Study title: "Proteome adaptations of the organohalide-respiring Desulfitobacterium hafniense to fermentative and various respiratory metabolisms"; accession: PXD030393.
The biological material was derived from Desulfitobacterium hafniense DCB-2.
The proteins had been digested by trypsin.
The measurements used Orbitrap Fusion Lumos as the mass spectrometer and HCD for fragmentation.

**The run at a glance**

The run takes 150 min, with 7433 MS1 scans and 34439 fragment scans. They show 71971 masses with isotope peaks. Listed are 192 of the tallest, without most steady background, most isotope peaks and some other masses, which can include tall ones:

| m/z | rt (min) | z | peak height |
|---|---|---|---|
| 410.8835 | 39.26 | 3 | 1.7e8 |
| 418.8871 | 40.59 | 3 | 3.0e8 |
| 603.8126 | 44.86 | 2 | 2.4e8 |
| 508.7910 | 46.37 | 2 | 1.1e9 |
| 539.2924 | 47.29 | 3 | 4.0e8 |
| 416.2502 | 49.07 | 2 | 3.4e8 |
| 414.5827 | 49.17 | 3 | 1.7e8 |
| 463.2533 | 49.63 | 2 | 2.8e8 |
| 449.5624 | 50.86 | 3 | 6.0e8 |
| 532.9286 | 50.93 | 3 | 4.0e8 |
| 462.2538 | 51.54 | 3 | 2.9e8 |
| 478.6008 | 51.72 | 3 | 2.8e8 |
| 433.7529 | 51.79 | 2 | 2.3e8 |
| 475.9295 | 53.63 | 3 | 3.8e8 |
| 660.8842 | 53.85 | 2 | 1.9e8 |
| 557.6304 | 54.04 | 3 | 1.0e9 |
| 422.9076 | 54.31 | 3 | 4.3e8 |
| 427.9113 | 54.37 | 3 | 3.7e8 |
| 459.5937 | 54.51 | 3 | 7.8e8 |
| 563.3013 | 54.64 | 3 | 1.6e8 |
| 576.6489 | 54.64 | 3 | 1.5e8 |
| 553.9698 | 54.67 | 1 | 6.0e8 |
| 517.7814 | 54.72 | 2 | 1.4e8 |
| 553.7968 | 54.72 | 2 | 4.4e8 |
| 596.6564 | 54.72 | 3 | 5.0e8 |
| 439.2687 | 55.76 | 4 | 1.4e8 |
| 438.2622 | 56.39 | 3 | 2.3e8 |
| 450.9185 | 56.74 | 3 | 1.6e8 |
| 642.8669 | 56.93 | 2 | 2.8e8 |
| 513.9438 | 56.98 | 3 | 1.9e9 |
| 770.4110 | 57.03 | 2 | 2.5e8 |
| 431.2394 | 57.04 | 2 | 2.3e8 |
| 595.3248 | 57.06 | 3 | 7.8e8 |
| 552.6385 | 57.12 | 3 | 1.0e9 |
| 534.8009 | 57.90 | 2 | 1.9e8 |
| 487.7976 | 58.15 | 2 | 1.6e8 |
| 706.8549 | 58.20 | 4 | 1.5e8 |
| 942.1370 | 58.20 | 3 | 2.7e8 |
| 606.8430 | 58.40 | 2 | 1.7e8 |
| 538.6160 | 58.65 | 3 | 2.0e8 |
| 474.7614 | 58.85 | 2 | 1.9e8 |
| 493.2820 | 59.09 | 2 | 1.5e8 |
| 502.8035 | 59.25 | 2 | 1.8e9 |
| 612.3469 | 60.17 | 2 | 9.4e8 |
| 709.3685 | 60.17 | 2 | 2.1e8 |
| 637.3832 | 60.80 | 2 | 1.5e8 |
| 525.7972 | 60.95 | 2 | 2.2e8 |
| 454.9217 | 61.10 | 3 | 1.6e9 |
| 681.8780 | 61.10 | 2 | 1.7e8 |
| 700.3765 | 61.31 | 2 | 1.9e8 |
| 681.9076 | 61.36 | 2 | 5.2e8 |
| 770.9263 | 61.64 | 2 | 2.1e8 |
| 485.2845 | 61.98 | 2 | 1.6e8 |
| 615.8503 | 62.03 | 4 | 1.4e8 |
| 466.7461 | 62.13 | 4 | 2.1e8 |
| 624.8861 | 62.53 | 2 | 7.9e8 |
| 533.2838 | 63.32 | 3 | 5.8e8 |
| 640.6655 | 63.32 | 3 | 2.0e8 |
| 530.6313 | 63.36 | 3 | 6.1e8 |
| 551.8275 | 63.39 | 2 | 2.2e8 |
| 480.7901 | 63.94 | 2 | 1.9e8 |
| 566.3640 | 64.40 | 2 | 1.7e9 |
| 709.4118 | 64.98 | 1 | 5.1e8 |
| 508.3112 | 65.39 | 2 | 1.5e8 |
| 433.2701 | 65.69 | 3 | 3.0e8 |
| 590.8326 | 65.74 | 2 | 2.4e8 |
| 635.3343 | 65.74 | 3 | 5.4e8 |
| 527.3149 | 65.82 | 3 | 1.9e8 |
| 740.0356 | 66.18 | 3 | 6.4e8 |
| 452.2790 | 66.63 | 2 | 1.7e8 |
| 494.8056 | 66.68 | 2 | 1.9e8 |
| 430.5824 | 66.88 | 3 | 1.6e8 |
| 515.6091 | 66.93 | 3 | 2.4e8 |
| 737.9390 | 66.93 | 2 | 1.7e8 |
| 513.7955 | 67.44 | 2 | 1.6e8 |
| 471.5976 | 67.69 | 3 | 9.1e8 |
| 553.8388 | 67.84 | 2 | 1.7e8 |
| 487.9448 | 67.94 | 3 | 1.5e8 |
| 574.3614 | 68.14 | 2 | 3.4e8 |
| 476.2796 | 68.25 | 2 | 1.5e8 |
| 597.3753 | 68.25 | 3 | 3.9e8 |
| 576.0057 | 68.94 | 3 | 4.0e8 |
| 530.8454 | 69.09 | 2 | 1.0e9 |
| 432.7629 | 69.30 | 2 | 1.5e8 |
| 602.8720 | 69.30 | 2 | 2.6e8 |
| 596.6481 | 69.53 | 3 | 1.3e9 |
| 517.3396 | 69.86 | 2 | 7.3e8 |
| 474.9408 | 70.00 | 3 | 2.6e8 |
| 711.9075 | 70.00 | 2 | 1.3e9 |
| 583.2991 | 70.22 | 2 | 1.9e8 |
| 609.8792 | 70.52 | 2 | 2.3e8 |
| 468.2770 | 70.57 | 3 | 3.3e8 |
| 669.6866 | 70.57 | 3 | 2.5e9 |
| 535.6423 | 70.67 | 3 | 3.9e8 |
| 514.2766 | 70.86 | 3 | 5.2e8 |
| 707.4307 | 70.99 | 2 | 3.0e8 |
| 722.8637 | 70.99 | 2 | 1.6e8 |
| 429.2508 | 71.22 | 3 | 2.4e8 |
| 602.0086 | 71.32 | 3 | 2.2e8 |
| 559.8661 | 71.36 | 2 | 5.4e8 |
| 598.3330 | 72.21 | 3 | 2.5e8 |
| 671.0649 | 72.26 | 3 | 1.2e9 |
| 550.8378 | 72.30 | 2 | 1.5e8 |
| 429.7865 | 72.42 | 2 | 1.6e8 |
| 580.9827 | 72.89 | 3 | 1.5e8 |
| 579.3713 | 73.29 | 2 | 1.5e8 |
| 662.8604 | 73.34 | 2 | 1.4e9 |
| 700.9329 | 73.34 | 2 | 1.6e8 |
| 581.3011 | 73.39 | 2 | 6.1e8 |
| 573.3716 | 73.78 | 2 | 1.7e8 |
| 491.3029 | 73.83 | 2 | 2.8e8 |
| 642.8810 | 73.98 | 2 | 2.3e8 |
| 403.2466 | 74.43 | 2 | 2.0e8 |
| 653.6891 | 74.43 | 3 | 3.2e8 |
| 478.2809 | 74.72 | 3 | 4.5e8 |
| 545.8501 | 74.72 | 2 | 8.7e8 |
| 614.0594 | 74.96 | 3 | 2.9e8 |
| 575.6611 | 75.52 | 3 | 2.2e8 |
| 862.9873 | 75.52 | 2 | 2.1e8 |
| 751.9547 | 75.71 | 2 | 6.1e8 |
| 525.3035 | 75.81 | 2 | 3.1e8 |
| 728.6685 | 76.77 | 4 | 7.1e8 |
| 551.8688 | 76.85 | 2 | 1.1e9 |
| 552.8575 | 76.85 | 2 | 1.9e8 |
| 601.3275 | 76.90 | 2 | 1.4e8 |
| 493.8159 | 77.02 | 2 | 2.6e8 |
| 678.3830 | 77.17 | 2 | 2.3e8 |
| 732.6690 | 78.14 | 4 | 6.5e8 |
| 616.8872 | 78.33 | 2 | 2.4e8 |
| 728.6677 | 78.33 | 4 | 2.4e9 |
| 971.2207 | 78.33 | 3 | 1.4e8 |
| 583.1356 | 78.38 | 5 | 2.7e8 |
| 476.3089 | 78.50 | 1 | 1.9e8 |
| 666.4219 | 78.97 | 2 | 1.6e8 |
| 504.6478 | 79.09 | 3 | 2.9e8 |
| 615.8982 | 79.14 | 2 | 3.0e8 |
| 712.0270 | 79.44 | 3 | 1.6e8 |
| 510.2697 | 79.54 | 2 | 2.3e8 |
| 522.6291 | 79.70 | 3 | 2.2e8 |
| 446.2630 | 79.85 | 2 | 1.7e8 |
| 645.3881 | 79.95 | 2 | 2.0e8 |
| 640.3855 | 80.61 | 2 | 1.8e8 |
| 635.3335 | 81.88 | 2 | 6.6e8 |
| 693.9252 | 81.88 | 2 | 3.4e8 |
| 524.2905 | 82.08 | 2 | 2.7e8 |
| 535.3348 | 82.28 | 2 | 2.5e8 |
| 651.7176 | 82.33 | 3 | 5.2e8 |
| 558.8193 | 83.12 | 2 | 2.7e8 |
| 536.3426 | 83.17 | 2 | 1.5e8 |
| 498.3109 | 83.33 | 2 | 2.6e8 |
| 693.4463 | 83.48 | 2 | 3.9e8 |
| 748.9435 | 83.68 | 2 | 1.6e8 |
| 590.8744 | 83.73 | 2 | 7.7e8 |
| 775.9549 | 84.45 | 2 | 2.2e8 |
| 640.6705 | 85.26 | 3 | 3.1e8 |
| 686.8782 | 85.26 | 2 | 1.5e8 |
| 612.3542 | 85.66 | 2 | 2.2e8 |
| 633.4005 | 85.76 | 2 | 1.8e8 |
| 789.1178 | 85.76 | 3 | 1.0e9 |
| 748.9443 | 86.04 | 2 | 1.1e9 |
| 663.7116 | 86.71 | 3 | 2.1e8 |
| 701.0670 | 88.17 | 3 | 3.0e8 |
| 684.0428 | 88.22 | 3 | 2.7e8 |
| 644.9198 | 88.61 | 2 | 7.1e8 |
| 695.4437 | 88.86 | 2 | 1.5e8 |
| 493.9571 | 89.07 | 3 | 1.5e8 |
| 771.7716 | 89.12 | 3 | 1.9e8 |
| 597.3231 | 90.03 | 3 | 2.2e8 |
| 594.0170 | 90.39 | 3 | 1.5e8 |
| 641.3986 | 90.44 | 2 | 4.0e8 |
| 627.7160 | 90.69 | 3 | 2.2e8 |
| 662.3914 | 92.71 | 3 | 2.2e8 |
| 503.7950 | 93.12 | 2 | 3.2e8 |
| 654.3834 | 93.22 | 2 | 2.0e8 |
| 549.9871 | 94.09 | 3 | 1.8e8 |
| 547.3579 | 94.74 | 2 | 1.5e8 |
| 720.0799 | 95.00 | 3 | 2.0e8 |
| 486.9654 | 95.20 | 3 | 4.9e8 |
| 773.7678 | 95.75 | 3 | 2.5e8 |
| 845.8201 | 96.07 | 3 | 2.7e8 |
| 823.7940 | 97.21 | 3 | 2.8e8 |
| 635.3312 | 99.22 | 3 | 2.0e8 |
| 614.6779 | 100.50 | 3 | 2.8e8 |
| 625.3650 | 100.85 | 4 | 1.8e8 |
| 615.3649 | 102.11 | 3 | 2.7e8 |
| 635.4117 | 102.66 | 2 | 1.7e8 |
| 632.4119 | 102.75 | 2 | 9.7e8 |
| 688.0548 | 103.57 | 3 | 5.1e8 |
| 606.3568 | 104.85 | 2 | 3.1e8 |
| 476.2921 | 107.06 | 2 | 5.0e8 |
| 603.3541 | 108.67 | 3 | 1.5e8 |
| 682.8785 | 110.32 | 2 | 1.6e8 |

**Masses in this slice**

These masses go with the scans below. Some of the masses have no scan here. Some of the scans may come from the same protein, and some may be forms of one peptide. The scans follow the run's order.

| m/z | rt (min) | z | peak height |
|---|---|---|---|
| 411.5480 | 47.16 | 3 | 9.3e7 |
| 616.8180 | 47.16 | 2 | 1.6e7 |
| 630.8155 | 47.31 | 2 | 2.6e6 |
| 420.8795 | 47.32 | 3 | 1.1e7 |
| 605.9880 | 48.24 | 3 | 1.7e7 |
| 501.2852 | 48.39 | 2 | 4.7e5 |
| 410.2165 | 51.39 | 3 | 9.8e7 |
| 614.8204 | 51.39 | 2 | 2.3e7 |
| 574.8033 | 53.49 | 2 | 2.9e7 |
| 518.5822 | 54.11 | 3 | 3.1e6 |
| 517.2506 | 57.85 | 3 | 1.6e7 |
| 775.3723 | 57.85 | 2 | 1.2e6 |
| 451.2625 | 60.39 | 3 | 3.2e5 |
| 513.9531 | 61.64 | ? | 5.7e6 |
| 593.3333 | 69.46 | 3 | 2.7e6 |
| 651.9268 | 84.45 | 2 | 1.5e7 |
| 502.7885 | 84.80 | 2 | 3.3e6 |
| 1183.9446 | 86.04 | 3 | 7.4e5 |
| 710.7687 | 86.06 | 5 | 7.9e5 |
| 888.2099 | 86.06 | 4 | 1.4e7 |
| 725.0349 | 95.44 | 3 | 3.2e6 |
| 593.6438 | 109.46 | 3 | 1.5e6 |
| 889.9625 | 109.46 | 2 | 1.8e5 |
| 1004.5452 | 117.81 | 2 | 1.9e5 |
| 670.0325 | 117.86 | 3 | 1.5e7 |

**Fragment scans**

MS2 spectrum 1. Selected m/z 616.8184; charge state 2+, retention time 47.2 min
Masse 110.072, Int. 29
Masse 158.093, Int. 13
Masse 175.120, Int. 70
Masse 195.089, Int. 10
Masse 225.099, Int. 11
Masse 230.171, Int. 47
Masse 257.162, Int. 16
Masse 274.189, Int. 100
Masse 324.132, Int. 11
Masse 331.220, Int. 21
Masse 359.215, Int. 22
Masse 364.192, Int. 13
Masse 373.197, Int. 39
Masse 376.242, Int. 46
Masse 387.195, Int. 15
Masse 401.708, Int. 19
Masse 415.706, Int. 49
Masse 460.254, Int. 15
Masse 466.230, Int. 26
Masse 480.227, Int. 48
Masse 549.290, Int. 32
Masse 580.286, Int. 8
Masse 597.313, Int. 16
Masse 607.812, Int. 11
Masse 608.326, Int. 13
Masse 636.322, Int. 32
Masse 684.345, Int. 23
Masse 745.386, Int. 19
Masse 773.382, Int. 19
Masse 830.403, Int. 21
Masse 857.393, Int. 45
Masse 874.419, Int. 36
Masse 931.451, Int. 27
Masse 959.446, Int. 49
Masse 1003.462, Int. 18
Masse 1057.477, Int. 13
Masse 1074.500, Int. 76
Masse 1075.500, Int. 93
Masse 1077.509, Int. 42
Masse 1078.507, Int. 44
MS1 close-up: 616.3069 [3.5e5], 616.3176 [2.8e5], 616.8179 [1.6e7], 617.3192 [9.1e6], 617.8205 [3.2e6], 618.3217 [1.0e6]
Top hit: [TMT6plex]-EW[Trp->Kynurenin]SHGEVR (confidence 90%)
Source protein: DNA-directed RNA polymerase subunit beta' (rpoC, Q250N9)
Annotated peaks: 110.072 is imm H | 158.093 is y1-NH3 | 175.120 is y1 | 195.089 is HG internal | 225.099 is SH internal | 230.171 is intact tag | 257.162 is y2-NH3 | 274.189 is y2 | 324.132 is HGE internal | 331.220 is a1 | 359.215 is b1 | 387.195 is b4++ | 415.706 is b5++ | 460.254 is y4 | 480.227 is b6++ | 549.290 is b2 | 580.286 is y5-NH3 | 597.313 is y5 | 607.812 is parent-H2O++ | 608.326 is a3 | 636.322 is b3 | 684.345 is y6 | 745.386 is a4 | 773.382 is b4 | 830.403 is b5 | 857.393 is y7-NH3 | 874.419 is y7 | 931.451 is a6 | 959.446 is b6

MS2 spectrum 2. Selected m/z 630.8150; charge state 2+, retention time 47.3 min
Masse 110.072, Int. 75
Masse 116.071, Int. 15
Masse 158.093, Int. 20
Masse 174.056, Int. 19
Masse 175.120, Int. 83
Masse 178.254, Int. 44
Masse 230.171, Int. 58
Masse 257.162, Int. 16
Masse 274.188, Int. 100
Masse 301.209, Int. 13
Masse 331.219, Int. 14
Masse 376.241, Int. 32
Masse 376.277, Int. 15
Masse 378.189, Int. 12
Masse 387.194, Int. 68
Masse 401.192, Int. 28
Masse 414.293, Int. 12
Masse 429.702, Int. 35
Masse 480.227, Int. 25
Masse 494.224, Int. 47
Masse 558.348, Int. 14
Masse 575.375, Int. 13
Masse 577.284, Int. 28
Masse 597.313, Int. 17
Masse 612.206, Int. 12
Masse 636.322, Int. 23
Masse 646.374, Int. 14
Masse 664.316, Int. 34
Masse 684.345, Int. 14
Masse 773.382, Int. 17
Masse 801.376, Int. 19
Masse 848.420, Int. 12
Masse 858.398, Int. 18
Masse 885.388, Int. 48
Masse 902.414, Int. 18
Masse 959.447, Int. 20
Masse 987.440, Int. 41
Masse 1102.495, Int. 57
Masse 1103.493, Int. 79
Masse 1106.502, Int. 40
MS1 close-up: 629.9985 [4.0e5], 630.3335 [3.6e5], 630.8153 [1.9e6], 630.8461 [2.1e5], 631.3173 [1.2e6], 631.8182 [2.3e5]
Compared with scan 1, the neutral mass is about 27.99 Da heavier. The peaks in common include scan 1's y1, y2, y5 and y6. Moved by the same mass, divided by the ion's charge: scan 1's b2 to 577.284, b3 to 664.316, b4 to 801.376, b4++ to 401.192, b5 to 858.398.
Top hit: [TMT6plex]-EW[Dioxidation]SHGEVR (confidence 90%)
Source protein: DNA-directed RNA polymerase subunit beta' (rpoC, Q250N9)
Annotated peaks: 110.072 is imm H | 158.093 is y1-NH3 | 175.120 is y1 | 230.171 is intact tag | 257.162 is y2-NH3 | 274.188 is y2 | 331.219 is a1 | 401.192 is b4++ | 429.702 is b5++ | 494.224 is b6++ | 577.284 is b2 | 597.313 is y5 | 636.322 is a3 | 664.316 is b3 | 684.345 is y6 | 773.382 is a4 | 801.376 is b4 | 858.398 is b5 | 885.388 is y7-NH3 | 902.414 is y7 | 959.447 is a6 | 987.440 is b6

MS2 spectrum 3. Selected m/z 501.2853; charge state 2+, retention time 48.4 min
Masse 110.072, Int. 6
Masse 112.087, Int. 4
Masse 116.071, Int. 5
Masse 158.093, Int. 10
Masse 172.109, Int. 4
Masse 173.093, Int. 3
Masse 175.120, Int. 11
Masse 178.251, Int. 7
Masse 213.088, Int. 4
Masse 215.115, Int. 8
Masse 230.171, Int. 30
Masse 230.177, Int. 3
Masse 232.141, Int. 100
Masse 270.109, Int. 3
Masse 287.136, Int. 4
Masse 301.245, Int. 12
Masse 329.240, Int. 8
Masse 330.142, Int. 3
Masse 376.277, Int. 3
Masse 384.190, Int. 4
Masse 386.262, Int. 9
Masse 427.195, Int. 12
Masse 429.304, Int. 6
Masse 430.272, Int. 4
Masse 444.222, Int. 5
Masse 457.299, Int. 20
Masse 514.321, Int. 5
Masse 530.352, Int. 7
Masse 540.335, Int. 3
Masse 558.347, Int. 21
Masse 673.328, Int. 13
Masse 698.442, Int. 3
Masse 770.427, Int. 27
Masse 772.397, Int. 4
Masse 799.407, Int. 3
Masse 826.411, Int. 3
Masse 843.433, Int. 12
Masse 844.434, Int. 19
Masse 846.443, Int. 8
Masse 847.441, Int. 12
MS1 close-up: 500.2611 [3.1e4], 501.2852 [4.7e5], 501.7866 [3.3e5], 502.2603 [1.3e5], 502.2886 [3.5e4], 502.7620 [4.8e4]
Top hit: [TMT6plex]-VGATPDGR (confidence 99%)
Source protein: Pyruvate formate-lyase (Dhaf_1246, B8G188)
Annotated peaks: 112.087 is imm R-NH3 | 158.093 is y1-NH3 | 173.093 is AT internal | 175.120 is y1 | 213.088 is PD internal | 215.115 is y2-NH3 | 230.171 is intact tag | 232.141 is y2 | 270.109 is PDG internal | 301.245 is a1 | 329.240 is b1 | 330.142 is y3-NH3 | 386.262 is b2 | 427.195 is y4-NH3 | 429.304 is a3 | 444.222 is y4 | 457.299 is b3 | 530.352 is a4 | 540.335 is b4-H2O | 558.347 is b4 | 673.328 is y7 | 770.427 is b6

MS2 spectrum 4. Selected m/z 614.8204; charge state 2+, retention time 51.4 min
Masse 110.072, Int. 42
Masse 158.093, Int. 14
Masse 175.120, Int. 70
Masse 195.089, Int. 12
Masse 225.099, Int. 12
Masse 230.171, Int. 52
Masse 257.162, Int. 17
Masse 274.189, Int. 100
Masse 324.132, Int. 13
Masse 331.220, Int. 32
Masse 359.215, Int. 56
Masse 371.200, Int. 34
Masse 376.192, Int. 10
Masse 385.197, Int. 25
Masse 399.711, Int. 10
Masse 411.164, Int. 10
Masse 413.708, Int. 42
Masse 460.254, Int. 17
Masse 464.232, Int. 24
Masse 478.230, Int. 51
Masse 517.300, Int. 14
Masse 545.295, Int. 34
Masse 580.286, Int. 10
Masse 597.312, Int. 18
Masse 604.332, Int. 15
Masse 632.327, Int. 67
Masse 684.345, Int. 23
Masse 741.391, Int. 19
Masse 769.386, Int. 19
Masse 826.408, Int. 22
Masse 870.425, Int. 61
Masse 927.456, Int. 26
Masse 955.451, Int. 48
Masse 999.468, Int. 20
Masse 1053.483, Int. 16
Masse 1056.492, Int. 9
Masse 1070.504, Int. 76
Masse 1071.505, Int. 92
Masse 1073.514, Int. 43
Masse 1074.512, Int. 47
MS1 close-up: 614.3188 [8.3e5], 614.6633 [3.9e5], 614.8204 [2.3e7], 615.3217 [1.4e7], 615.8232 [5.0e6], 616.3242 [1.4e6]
Compared with scan 1, this peptide measures about 4.00 Da lighter. Shared peaks include that scan's b1, y1, y2, y4, y5 and y6. Moved by the same mass, divided by the ion's charge: scan 1's b2 to 545.295, b3 to 632.327, b4 to 769.386, b4++ to 385.197, b5 to 826.408.
Top hit: [TMT6plex]-EWSHGEVR (confidence 99%)
Source protein: DNA-directed RNA polymerase subunit beta' (rpoC, Q250N9)
Annotated peaks: 110.072 is imm H | 158.093 is y1-NH3 | 175.120 is y1 | 195.089 is HG internal | 225.099 is SH internal | 230.171 is intact tag | 257.162 is y2-NH3 | 274.189 is y2 | 324.132 is HGE internal | 331.220 is a1 | 359.215 is b1 | 376.192 is b4-H2O++ | 385.197 is b4++ | 411.164 is SHGE internal | 413.708 is b5++ | 460.254 is y4 | 478.230 is b6++ | 517.300 is a2 | 545.295 is b2 | 580.286 is y5-NH3 | 597.312 is y5 | 604.332 is a3 | 632.327 is b3 | 684.345 is y6 | 741.391 is a4 | 769.386 is b4 | 826.408 is b5 | 870.425 is y7 | 927.456 is a6 | 955.451 is b6

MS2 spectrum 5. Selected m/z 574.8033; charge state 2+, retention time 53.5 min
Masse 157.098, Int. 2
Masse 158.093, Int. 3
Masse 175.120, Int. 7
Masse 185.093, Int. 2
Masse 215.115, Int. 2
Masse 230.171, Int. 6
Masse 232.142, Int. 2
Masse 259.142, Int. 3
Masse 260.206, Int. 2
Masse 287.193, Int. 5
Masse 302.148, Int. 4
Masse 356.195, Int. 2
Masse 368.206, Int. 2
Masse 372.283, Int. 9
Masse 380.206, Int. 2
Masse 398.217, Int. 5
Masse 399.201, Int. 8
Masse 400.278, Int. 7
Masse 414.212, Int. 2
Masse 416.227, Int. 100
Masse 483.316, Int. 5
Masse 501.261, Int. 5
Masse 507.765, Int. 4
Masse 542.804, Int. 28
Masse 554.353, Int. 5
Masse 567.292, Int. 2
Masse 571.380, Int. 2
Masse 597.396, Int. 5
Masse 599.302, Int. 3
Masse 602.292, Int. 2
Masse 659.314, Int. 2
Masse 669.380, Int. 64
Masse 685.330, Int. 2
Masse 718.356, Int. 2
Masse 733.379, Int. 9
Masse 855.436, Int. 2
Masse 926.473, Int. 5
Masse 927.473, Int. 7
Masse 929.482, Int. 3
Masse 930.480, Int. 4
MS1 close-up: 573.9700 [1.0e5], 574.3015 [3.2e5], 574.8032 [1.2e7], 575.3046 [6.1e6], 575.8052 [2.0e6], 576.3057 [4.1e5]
Top hit: [TMT6plex]-GLM[Oxidation]ADPSGR (confidence 99%)
Source protein: DNA-directed RNA polymerase subunit beta' (rpoC, Q250N9)
Annotated peaks: 157.098 is PS-CO internal | 158.093 is y1-NH3 | 175.120 is y1 | 185.093 is PS internal | 215.115 is y2-NH3 | 230.171 is intact tag | 232.142 is y2 | 287.193 is b1 | 302.148 is y3-NH3 | 372.283 is a2 | 398.217 is y4-H2O | 399.201 is y4-NH3 | 400.278 is b2 | 416.227 is y4 | 483.316 is b3-CH4SO | 542.804 is parent-CH4SO++ | 554.353 is b4-CH4SO | 602.292 is y6 | 669.380 is b5-CH4SO | 685.330 is y7-CH4SO | 733.379 is b5

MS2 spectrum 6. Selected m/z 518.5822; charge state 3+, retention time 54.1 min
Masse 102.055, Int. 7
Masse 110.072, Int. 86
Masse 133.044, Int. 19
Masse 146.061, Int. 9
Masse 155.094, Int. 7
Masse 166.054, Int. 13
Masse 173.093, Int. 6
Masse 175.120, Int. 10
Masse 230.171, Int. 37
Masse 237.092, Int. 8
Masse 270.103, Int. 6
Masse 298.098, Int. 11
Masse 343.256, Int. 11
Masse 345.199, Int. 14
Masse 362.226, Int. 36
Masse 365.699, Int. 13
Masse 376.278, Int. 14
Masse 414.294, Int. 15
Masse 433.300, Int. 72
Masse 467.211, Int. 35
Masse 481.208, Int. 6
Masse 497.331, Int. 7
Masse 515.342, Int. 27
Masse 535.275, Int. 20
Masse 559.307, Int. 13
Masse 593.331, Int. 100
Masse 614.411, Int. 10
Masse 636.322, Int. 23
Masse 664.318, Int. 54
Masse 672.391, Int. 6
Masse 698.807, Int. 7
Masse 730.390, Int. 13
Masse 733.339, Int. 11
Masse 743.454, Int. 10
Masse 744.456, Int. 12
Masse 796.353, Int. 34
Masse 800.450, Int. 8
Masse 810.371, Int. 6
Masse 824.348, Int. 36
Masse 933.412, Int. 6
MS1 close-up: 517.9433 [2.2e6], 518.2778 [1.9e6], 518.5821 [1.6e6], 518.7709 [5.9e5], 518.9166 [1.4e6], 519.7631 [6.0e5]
Top hit: [TMT6plex]-DW[Trp->Kynurenin]EC[Carbamidomethyl]HC[Carbamidomethyl]GK[TMT6plex] (confidence 90%)
Source protein: DNA-directed RNA polymerase subunit beta' (rpoC, Q250N9)
Annotated peaks: 102.055 is imm E | 110.072 is imm H | 133.044 is imm C(cam) | 230.171 is intact tag | 270.103 is C[Carbamidomethyl]H-CO internal | 298.098 is C[Carbamidomethyl]H internal | 345.199 is b1 | 365.699 is y4++ | 376.278 is y1 | 433.300 is y2 | 481.208 is b5++ | 535.275 is b2 | 593.331 is y3 | 636.322 is a3 | 664.318 is b3 | 730.390 is y4 | 796.353 is a4 | 824.348 is b4

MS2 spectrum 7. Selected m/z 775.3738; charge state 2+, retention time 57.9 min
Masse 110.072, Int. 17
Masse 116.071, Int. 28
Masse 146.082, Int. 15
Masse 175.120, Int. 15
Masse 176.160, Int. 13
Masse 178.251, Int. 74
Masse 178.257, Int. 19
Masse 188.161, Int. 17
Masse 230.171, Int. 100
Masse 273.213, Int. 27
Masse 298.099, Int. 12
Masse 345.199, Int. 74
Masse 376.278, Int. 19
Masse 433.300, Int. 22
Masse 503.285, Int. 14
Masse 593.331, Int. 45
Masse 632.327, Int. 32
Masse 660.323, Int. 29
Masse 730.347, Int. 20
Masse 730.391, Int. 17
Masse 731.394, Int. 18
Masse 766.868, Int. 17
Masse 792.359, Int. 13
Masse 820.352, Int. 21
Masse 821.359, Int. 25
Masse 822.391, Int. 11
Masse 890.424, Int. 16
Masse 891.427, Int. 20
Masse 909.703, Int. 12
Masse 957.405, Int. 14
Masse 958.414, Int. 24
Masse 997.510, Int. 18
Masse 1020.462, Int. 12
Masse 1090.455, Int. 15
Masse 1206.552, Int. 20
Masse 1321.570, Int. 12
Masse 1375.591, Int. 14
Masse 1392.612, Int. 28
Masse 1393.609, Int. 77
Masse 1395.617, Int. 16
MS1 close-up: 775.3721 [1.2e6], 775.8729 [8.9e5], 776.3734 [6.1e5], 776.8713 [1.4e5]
Relative to scan 6, the neutral mass is about 3.99 Da lighter. Shared peaks include that scan's b1, y1, y2, y3 and y4. Shifted by that mass: scan 6's b3 to 660.323, b4 to 820.352.
Top hit: [TMT6plex]-DWEC[Carbamidomethyl]HC[Carbamidomethyl]GK[TMT6plex] (confidence 99%)
Source protein: DNA-directed RNA polymerase subunit beta' (rpoC, Q250N9)
Annotated peaks: 110.072 is imm H | 230.171 is intact tag | 345.199 is b1 | 376.278 is y1 | 433.300 is y2 | 503.285 is a2 | 593.331 is y3 | 632.327 is a3 | 660.323 is b3 | 730.391 is y4 | 792.359 is a4 | 820.352 is b4 | 890.424 is y5

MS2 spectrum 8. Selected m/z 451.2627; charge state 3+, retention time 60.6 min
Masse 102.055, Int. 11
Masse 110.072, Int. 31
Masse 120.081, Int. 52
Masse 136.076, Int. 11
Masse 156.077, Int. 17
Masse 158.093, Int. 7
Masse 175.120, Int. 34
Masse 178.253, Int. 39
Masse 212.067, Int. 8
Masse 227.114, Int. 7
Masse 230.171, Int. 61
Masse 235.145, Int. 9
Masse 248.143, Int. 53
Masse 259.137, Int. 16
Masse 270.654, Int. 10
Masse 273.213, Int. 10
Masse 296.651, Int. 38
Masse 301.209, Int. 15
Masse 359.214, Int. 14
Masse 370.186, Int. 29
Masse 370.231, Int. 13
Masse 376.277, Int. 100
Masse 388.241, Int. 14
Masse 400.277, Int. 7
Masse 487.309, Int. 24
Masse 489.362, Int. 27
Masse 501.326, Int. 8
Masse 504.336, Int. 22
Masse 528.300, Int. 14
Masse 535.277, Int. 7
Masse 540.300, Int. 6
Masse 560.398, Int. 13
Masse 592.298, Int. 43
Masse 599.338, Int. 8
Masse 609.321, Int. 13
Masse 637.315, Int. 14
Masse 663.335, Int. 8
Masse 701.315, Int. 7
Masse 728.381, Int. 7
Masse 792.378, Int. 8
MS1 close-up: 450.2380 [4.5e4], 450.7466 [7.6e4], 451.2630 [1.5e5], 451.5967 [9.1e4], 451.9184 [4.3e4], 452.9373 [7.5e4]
Top hit: [TMT6plex]-ASM[Oxidation]GAEAIK[TMT6plex] (confidence 99%)
Source protein: DNA-directed RNA polymerase subunit beta' (rpoC, Q250N9)
Annotated peaks: 102.055 is imm E | 230.171 is intact tag | 273.213 is a1 | 301.209 is b1 | 370.231 is b2-H2O | 376.277 is y1 | 388.241 is b2 | 489.362 is y2 | 528.300 is b4-CH4SO | 535.277 is b3 | 560.398 is y3 | 592.298 is b4 | 599.338 is b5-CH4SO | 663.335 is b5 | 728.381 is b6-CH4SO | 792.378 is b6

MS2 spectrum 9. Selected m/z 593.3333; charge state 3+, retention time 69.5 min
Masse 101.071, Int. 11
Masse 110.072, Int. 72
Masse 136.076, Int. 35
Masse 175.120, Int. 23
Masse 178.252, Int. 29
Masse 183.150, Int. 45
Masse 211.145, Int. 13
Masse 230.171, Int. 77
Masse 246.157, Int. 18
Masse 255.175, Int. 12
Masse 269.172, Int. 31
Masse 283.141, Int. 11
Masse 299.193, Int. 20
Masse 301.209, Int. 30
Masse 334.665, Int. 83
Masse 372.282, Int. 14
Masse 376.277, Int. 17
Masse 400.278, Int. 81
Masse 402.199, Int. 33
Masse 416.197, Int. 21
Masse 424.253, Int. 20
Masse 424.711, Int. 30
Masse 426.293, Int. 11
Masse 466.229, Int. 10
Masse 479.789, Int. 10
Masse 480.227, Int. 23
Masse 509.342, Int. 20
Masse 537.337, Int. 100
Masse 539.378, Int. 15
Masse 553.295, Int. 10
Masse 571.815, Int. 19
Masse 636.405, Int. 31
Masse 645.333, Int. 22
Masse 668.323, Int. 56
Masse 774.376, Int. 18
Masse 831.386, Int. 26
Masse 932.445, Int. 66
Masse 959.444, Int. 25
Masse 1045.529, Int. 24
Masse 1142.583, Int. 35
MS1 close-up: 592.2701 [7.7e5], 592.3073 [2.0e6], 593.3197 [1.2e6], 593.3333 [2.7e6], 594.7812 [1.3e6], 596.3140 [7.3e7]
Top hit: [TMT6plex]-AVHVPLSAEAQAEAR (confidence 99%)
Source protein: DNA-directed RNA polymerase subunit beta' (rpoC, Q250N9)
Annotated peaks: 101.071 is imm Q | 110.072 is imm H | 175.120 is y1 | 183.150 is PL-CO internal | 211.145 is PL internal | 230.171 is intact tag | 246.157 is y2 | 269.172 is b3++ | 301.209 is b1 | 372.282 is a2 | 400.278 is b2 | 509.342 is a3 | 537.337 is b3 | 636.405 is b4 | 645.333 is y6 | 774.376 is y7 | 932.445 is y9 | 1045.529 is y10 | 1142.583 is y11

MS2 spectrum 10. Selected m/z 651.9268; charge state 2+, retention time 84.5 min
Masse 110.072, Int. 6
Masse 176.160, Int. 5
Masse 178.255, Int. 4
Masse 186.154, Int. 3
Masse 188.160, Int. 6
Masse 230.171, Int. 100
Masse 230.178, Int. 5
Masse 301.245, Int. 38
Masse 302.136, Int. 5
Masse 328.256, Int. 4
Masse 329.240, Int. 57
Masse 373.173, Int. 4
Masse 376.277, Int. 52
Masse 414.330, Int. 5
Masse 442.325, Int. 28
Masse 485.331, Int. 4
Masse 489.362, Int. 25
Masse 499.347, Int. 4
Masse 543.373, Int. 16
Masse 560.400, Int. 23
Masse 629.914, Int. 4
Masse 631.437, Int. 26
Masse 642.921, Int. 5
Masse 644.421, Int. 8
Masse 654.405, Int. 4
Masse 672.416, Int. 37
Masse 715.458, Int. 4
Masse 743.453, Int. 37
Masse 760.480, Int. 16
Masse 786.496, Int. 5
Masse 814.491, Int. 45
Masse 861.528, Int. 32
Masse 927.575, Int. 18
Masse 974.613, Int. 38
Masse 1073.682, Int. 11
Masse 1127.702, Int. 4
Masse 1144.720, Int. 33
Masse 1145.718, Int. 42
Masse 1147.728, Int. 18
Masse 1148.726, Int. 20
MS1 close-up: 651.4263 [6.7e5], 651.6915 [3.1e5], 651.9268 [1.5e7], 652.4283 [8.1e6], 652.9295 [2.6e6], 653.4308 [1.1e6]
Top hit: [TMT6plex]-VLTEAAIK[TMT6plex] (confidence 99%)
Source protein: DNA-directed RNA polymerase subunit beta' (rpoC, Q250N9)
Annotated peaks: 230.171 is intact tag | 301.245 is a1 | 302.136 is TEA internal | 329.240 is b1 | 373.173 is TEAA internal | 376.277 is y1 | 414.330 is a2 | 442.325 is b2 | 489.362 is y2 | 543.373 is b3 | 560.400 is y3 | 631.437 is y4 | 642.921 is parent-H2O++ | 644.421 is a4 | 654.405 is b4-H2O | 672.416 is b4 | 715.458 is a5 | 743.453 is b5 | 760.480 is y5 | 786.496 is a6 | 814.491 is b6 | 861.528 is y6 | 927.575 is b7 | 974.613 is y7

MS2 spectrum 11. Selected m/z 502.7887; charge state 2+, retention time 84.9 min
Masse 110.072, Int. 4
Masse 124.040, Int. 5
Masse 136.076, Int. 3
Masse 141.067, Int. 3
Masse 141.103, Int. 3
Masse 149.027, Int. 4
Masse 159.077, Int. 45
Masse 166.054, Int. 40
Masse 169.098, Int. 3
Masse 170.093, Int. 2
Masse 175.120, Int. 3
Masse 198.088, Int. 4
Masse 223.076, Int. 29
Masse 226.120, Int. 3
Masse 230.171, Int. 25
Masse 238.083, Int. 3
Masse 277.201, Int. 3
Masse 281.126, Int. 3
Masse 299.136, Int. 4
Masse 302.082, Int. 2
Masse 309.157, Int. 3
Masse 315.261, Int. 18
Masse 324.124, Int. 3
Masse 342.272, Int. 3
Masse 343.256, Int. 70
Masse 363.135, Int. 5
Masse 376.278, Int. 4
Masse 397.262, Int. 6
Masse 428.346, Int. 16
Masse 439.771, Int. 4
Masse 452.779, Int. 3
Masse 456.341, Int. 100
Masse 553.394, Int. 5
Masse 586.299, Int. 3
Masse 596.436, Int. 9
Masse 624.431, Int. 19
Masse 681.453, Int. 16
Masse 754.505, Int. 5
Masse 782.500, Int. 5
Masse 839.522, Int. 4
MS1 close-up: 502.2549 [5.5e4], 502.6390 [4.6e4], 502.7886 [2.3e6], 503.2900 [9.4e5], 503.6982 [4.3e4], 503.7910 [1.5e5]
Top hit: [TMT6plex]-LIPAGTGM[Oxidation] (confidence 99%)
Source protein: DNA-directed RNA polymerase subunit beta' (rpoC, Q250N9)
Annotated peaks: 141.103 is PA-CO internal | 159.077 is y2-CH4SO | 166.054 is y1 | 169.098 is PA internal | 223.076 is y2 | 226.120 is PAG internal | 230.171 is intact tag | 315.261 is a1 | 324.124 is y3 | 343.256 is b1 | 363.135 is y4-H2O | 428.346 is a2 | 456.341 is b2 | 553.394 is b3 | 596.436 is a4 | 624.431 is b4 | 681.453 is b5 | 754.505 is a6 | 782.500 is b6 | 839.522 is b7

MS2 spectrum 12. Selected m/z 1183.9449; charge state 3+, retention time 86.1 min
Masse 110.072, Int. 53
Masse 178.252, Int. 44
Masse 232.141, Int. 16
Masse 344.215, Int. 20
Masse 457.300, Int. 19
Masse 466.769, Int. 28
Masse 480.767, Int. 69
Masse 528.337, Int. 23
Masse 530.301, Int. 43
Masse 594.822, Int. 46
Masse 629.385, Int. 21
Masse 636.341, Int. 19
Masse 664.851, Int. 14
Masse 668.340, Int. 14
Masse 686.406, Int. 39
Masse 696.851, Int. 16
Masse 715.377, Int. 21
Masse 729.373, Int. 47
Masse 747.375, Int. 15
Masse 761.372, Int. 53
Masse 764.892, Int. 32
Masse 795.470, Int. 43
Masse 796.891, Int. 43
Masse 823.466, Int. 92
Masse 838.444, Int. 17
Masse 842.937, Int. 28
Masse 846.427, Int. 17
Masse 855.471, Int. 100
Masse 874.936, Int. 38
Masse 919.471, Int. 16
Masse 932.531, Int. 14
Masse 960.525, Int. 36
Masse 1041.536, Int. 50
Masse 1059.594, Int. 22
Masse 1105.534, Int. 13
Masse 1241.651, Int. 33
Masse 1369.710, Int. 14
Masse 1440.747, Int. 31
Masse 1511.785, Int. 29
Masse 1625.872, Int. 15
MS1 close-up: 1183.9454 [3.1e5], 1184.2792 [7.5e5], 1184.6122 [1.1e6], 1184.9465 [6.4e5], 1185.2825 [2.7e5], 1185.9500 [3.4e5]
Top hit: [TMT6plex]-NLATGHHVEM[Oxidation]GEAVGIIAAQSIGEPGTQLTM[Oxidation]R (confidence 98%)
Source protein: DNA-directed RNA polymerase subunit beta' (rpoC, Q250N9)
Annotated peaks: 110.072 is imm H | 344.215 is b1 | 457.300 is b2 | 480.767 is b7++ | 528.337 is b3 | 530.301 is b8++ | 594.822 is b9++ | 629.385 is b4 | 668.340 is b10++ | 686.406 is b5 | 696.851 is b11++ | 761.372 is b12++ | 795.470 is a6 | 796.891 is b13++ | 823.466 is b6 | 846.427 is b14++ | 855.471 is y8-CH4SO | 874.936 is b15++ | 919.471 is y8 | 932.531 is a7 | 960.525 is b7 | 1041.536 is y10-CH4SO | 1059.594 is b8 | 1105.534 is y10 | 1241.651 is y12-CH4SO | 1369.710 is y13-CH4SO | 1440.747 is y14-CH4SO | 1511.785 is y15-CH4SO

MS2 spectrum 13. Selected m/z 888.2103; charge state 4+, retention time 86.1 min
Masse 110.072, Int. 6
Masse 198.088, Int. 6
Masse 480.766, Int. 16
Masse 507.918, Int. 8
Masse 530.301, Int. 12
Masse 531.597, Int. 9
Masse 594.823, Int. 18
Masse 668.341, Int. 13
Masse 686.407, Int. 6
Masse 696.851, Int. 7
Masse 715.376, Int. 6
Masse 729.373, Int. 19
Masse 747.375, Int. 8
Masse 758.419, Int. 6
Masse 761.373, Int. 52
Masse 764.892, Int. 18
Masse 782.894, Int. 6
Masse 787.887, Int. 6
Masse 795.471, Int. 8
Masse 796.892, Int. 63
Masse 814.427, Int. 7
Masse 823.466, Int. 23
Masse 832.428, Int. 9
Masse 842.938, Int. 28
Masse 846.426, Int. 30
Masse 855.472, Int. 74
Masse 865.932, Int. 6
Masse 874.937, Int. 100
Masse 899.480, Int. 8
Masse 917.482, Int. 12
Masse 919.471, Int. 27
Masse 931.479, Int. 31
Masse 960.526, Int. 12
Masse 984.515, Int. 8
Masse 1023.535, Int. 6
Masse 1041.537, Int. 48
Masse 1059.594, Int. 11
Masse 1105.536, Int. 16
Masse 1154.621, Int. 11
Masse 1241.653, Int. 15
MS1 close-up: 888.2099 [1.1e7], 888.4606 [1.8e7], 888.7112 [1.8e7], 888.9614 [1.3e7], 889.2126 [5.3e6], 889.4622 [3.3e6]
Same neutral mass as scan 12, in a different charge state and at about the same time. The peaks in common include that scan's b10++, b11++, b12++, b13++, b14++, b15++, y8 and y10.
Top hit: [TMT6plex]-NLATGHHVEM[Oxidation]GEAVGIIAAQSIGEPGTQLTM[Oxidation]R (confidence 90%)
Source protein: DNA-directed RNA polymerase subunit beta' (rpoC, Q250N9)
Annotated peaks: 110.072 is imm H | 480.766 is b7++ | 507.918 is b12+++ | 530.301 is b8++ | 531.597 is b13+++ | 594.823 is b9++ | 668.341 is b10++ | 686.407 is b5 | 696.851 is b11++ | 758.419 is y7-CH4SO | 761.373 is b12++ | 787.887 is b13-H2O++ | 795.471 is a6 | 796.892 is b13++ | 823.466 is b6 | 846.426 is b14++ | 855.472 is y8-CH4SO | 865.932 is b15-H2O++ | 874.937 is b15++ | 919.471 is y8 | 931.479 is b16++ | 960.526 is b7 | 984.515 is y9-CH4SO | 1023.535 is b18++ | 1041.537 is y10-CH4SO | 1059.594 is b8 | 1105.536 is y10 | 1154.621 is y11-CH4SO | 1241.653 is y12-CH4SO

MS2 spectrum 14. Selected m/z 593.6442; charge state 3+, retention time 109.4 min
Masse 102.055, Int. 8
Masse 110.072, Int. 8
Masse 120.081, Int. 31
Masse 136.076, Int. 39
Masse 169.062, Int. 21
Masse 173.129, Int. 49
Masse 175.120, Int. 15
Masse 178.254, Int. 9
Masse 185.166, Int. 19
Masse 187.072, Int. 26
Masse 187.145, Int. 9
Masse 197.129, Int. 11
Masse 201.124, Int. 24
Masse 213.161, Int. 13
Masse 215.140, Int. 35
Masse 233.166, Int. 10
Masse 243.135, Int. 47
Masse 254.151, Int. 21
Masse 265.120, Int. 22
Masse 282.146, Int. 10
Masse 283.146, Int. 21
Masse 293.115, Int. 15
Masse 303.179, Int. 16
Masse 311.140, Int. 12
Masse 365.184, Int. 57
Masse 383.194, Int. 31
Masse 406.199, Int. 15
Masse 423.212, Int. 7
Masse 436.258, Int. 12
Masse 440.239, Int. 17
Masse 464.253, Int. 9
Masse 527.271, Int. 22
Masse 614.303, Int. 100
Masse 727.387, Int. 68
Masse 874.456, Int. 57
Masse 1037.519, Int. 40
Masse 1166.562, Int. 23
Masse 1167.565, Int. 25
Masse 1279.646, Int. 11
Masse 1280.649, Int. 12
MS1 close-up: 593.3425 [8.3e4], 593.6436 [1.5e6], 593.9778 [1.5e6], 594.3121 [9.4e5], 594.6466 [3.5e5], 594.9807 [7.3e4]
Top hit: EGLTVLEYFISSHGAR (confidence 99%)
Source protein: DNA-directed RNA polymerase subunit beta' (rpoC, Q250N9)
Annotated peaks: 102.055 is a1 | 110.072 is imm H | 120.081 is imm F | 136.076 is imm Y | 169.062 is b2-H2O | 173.129 is TV-CO internal | 175.120 is y1 | 185.166 is VL-CO internal | 187.072 is b2 | 187.145 is LT-CO internal | 197.129 is LT-H2O internal | 201.124 is TV internal | 213.161 is VL internal | 215.140 is LT internal | 243.135 is LE internal | 265.120 is EY-CO internal | 282.146 is b3-H2O | 283.146 is YF-CO internal | 293.115 is EY internal | 303.179 is y3 | 311.140 is YF internal | 383.194 is b4-H2O | 406.199 is LEY internal | 423.212 is y4-NH3 | 440.239 is y4 | 527.271 is y5 | 614.303 is y6 | 727.387 is y7 | 874.456 is y8 | 1037.519 is y9 | 1166.562 is y10 | 1167.565 is y10 isotope | 1279.646 is y11 | 1280.649 is y11 isotope

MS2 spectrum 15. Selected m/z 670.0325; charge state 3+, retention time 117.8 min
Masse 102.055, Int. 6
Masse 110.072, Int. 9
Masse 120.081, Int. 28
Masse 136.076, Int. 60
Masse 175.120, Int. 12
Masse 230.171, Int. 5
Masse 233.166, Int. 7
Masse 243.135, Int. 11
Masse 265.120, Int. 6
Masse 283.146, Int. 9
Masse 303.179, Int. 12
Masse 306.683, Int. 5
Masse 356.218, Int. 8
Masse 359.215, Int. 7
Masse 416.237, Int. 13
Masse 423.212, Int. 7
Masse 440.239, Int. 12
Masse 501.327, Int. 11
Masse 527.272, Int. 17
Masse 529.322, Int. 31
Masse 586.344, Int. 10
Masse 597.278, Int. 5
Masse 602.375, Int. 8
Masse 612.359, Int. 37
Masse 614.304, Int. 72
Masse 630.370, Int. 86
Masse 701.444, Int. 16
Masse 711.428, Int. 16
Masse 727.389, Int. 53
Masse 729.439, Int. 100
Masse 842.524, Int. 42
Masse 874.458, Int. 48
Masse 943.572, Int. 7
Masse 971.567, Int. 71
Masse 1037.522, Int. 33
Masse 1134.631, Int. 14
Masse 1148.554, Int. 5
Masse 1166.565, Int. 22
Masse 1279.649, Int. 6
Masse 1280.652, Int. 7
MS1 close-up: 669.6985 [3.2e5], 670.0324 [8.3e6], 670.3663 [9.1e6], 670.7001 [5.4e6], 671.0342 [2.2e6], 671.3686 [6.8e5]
Relative to scan 14, this peptide measures about 229.16 Da heavier. Shared peaks include that scan's y4, y5, y6, y7, y8, y9, y10 and y11. Shifted by that mass: scan 14's b2 to 416.237.
Top hit: [TMT6plex]-EGLTVLEYFISSHGAR (confidence 99%)
Source protein: DNA-directed RNA polymerase subunit beta' (rpoC, Q250N9)
Annotated peaks: 102.055 is imm E | 110.072 is imm H | 120.081 is imm F | 136.076 is imm Y | 175.120 is y1 | 230.171 is intact tag | 243.135 is LE internal | 303.179 is y3 | 359.215 is b1 | 416.237 is b2 | 423.212 is y4-NH3 | 440.239 is y4 | 501.327 is a3 | 527.272 is y5 | 529.322 is b3 | 597.278 is y6-NH3 | 602.375 is a4 | 612.359 is b4-H2O | 614.304 is y6 | 630.370 is b4 | 701.444 is a5 | 711.428 is b5-H2O | 727.389 is y7 | 729.439 is b5 | 842.524 is b6 | 874.458 is y8 | 943.572 is a7 | 971.567 is b7 | 1037.522 is y9 | 1134.631 is b8 | 1148.554 is y10-H2O | 1166.565 is y10 | 1279.649 is y11 | 1280.652 is y11 isotope

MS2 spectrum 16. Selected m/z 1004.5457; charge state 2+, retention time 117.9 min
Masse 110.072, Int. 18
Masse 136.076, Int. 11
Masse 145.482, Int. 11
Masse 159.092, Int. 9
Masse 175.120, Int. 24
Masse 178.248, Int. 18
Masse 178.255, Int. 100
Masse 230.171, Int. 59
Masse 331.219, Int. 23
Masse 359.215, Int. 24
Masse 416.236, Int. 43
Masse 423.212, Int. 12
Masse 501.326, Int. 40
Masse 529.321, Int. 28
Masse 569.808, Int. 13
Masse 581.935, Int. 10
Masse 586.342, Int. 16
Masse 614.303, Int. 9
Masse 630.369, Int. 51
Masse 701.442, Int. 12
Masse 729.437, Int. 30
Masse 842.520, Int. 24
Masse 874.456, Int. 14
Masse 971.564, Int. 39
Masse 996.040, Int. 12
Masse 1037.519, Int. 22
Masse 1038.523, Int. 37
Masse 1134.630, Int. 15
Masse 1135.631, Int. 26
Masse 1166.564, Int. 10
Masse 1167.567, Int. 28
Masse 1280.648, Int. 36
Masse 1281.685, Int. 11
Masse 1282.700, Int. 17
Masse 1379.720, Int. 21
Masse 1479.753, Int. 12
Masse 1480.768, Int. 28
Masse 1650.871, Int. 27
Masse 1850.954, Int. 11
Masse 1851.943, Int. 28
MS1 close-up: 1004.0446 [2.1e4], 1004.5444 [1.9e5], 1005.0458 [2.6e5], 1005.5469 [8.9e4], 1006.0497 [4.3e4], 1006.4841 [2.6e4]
Same neutral mass as scan 15, in a different charge state and at about the same time. Recurring here: that scan's b6, b7, b8, y1, y6, y8, y9 and y10.
Top hit: [TMT6plex]-EGLTVLEYFISSHGAR (confidence 99%)
Source protein: DNA-directed RNA polymerase subunit beta' (rpoC, Q250N9)
Annotated peaks: 110.072 is imm H | 136.076 is imm Y | 175.120 is y1 | 230.171 is intact tag | 331.219 is a1 | 359.215 is b1 | 416.236 is b2 | 423.212 is y4-NH3 | 501.326 is a3 | 529.321 is b3 | 614.303 is y6 | 630.369 is b4 | 701.442 is a5 | 729.437 is b5 | 842.520 is b6 | 874.456 is y8 | 971.564 is b7 | 1037.519 is y9 | 1134.630 is b8 | 1166.564 is y10 | 1479.753 is y13

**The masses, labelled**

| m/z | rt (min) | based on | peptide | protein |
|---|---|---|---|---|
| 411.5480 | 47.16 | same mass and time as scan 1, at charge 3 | [TMT6plex]-EW[Trp->Kynurenin]SHGEVR | rpoC |
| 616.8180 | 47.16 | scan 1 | [TMT6plex]-EW[Trp->Kynurenin]SHGEVR | rpoC |
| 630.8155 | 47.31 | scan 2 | [TMT6plex]-EW[Dioxidation]SHGEVR | rpoC |
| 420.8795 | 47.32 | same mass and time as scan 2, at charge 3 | [TMT6plex]-EW[Dioxidation]SHGEVR | rpoC |
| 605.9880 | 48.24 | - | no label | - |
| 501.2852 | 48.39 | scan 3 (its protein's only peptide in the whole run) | [TMT6plex]-VGATPDGR | Pyruvate formate-lyase (B8G188) (rests on one peptide) |
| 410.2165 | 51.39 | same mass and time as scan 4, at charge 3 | [TMT6plex]-EWSHGEVR | rpoC |
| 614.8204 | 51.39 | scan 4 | [TMT6plex]-EWSHGEVR | rpoC |
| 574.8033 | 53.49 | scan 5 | [TMT6plex]-GLM[Oxidation]ADPSGR | rpoC |
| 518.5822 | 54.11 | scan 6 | [TMT6plex]-DW[Trp->Kynurenin]EC[Carbamidomethyl]HC[Carbamidomethyl]GK[TMT6plex] | rpoC |
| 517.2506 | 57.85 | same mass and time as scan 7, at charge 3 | [TMT6plex]-DWEC[Carbamidomethyl]HC[Carbamidomethyl]GK[TMT6plex] | rpoC |
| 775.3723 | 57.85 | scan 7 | [TMT6plex]-DWEC[Carbamidomethyl]HC[Carbamidomethyl]GK[TMT6plex] | rpoC |
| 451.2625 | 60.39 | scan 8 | [TMT6plex]-ASM[Oxidation]GAEAIK[TMT6plex] | rpoC |
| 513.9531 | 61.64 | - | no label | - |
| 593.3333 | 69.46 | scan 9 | [TMT6plex]-AVHVPLSAEAQAEAR | rpoC |
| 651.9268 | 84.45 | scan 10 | [TMT6plex]-VLTEAAIK[TMT6plex] | rpoC |
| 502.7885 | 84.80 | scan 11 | [TMT6plex]-LIPAGTGM[Oxidation] | rpoC |
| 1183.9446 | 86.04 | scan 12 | [TMT6plex]-NLATGHHVEM[Oxidation]GEAVGIIAAQSIGEPGTQLTM[Oxidation]R | rpoC |
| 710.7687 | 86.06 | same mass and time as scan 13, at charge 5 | [TMT6plex]-NLATGHHVEM[Oxidation]GEAVGIIAAQSIGEPGTQLTM[Oxidation]R | rpoC |
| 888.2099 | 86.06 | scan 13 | [TMT6plex]-NLATGHHVEM[Oxidation]GEAVGIIAAQSIGEPGTQLTM[Oxidation]R | rpoC |
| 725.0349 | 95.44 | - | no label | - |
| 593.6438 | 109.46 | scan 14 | EGLTVLEYFISSHGAR | rpoC |
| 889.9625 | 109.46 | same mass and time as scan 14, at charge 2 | EGLTVLEYFISSHGAR | rpoC |
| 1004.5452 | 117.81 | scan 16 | [TMT6plex]-EGLTVLEYFISSHGAR | rpoC |
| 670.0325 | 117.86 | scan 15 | [TMT6plex]-EGLTVLEYFISSHGAR | rpoC |

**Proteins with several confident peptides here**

- Scans 1, 2, 4, 5, 6, 7, 8, 9, 10, 11, 12, 13, 14, 15 and 16: 9 peptides of DNA-directed RNA polymerase subunit beta' (rpoC, Q250N9). These scans cover residues 28-35, 63-70, 174-182, 462-476, 711-719, 731-746, 867-898, 1105-1112 and 1130-1137 of its 1161 residues.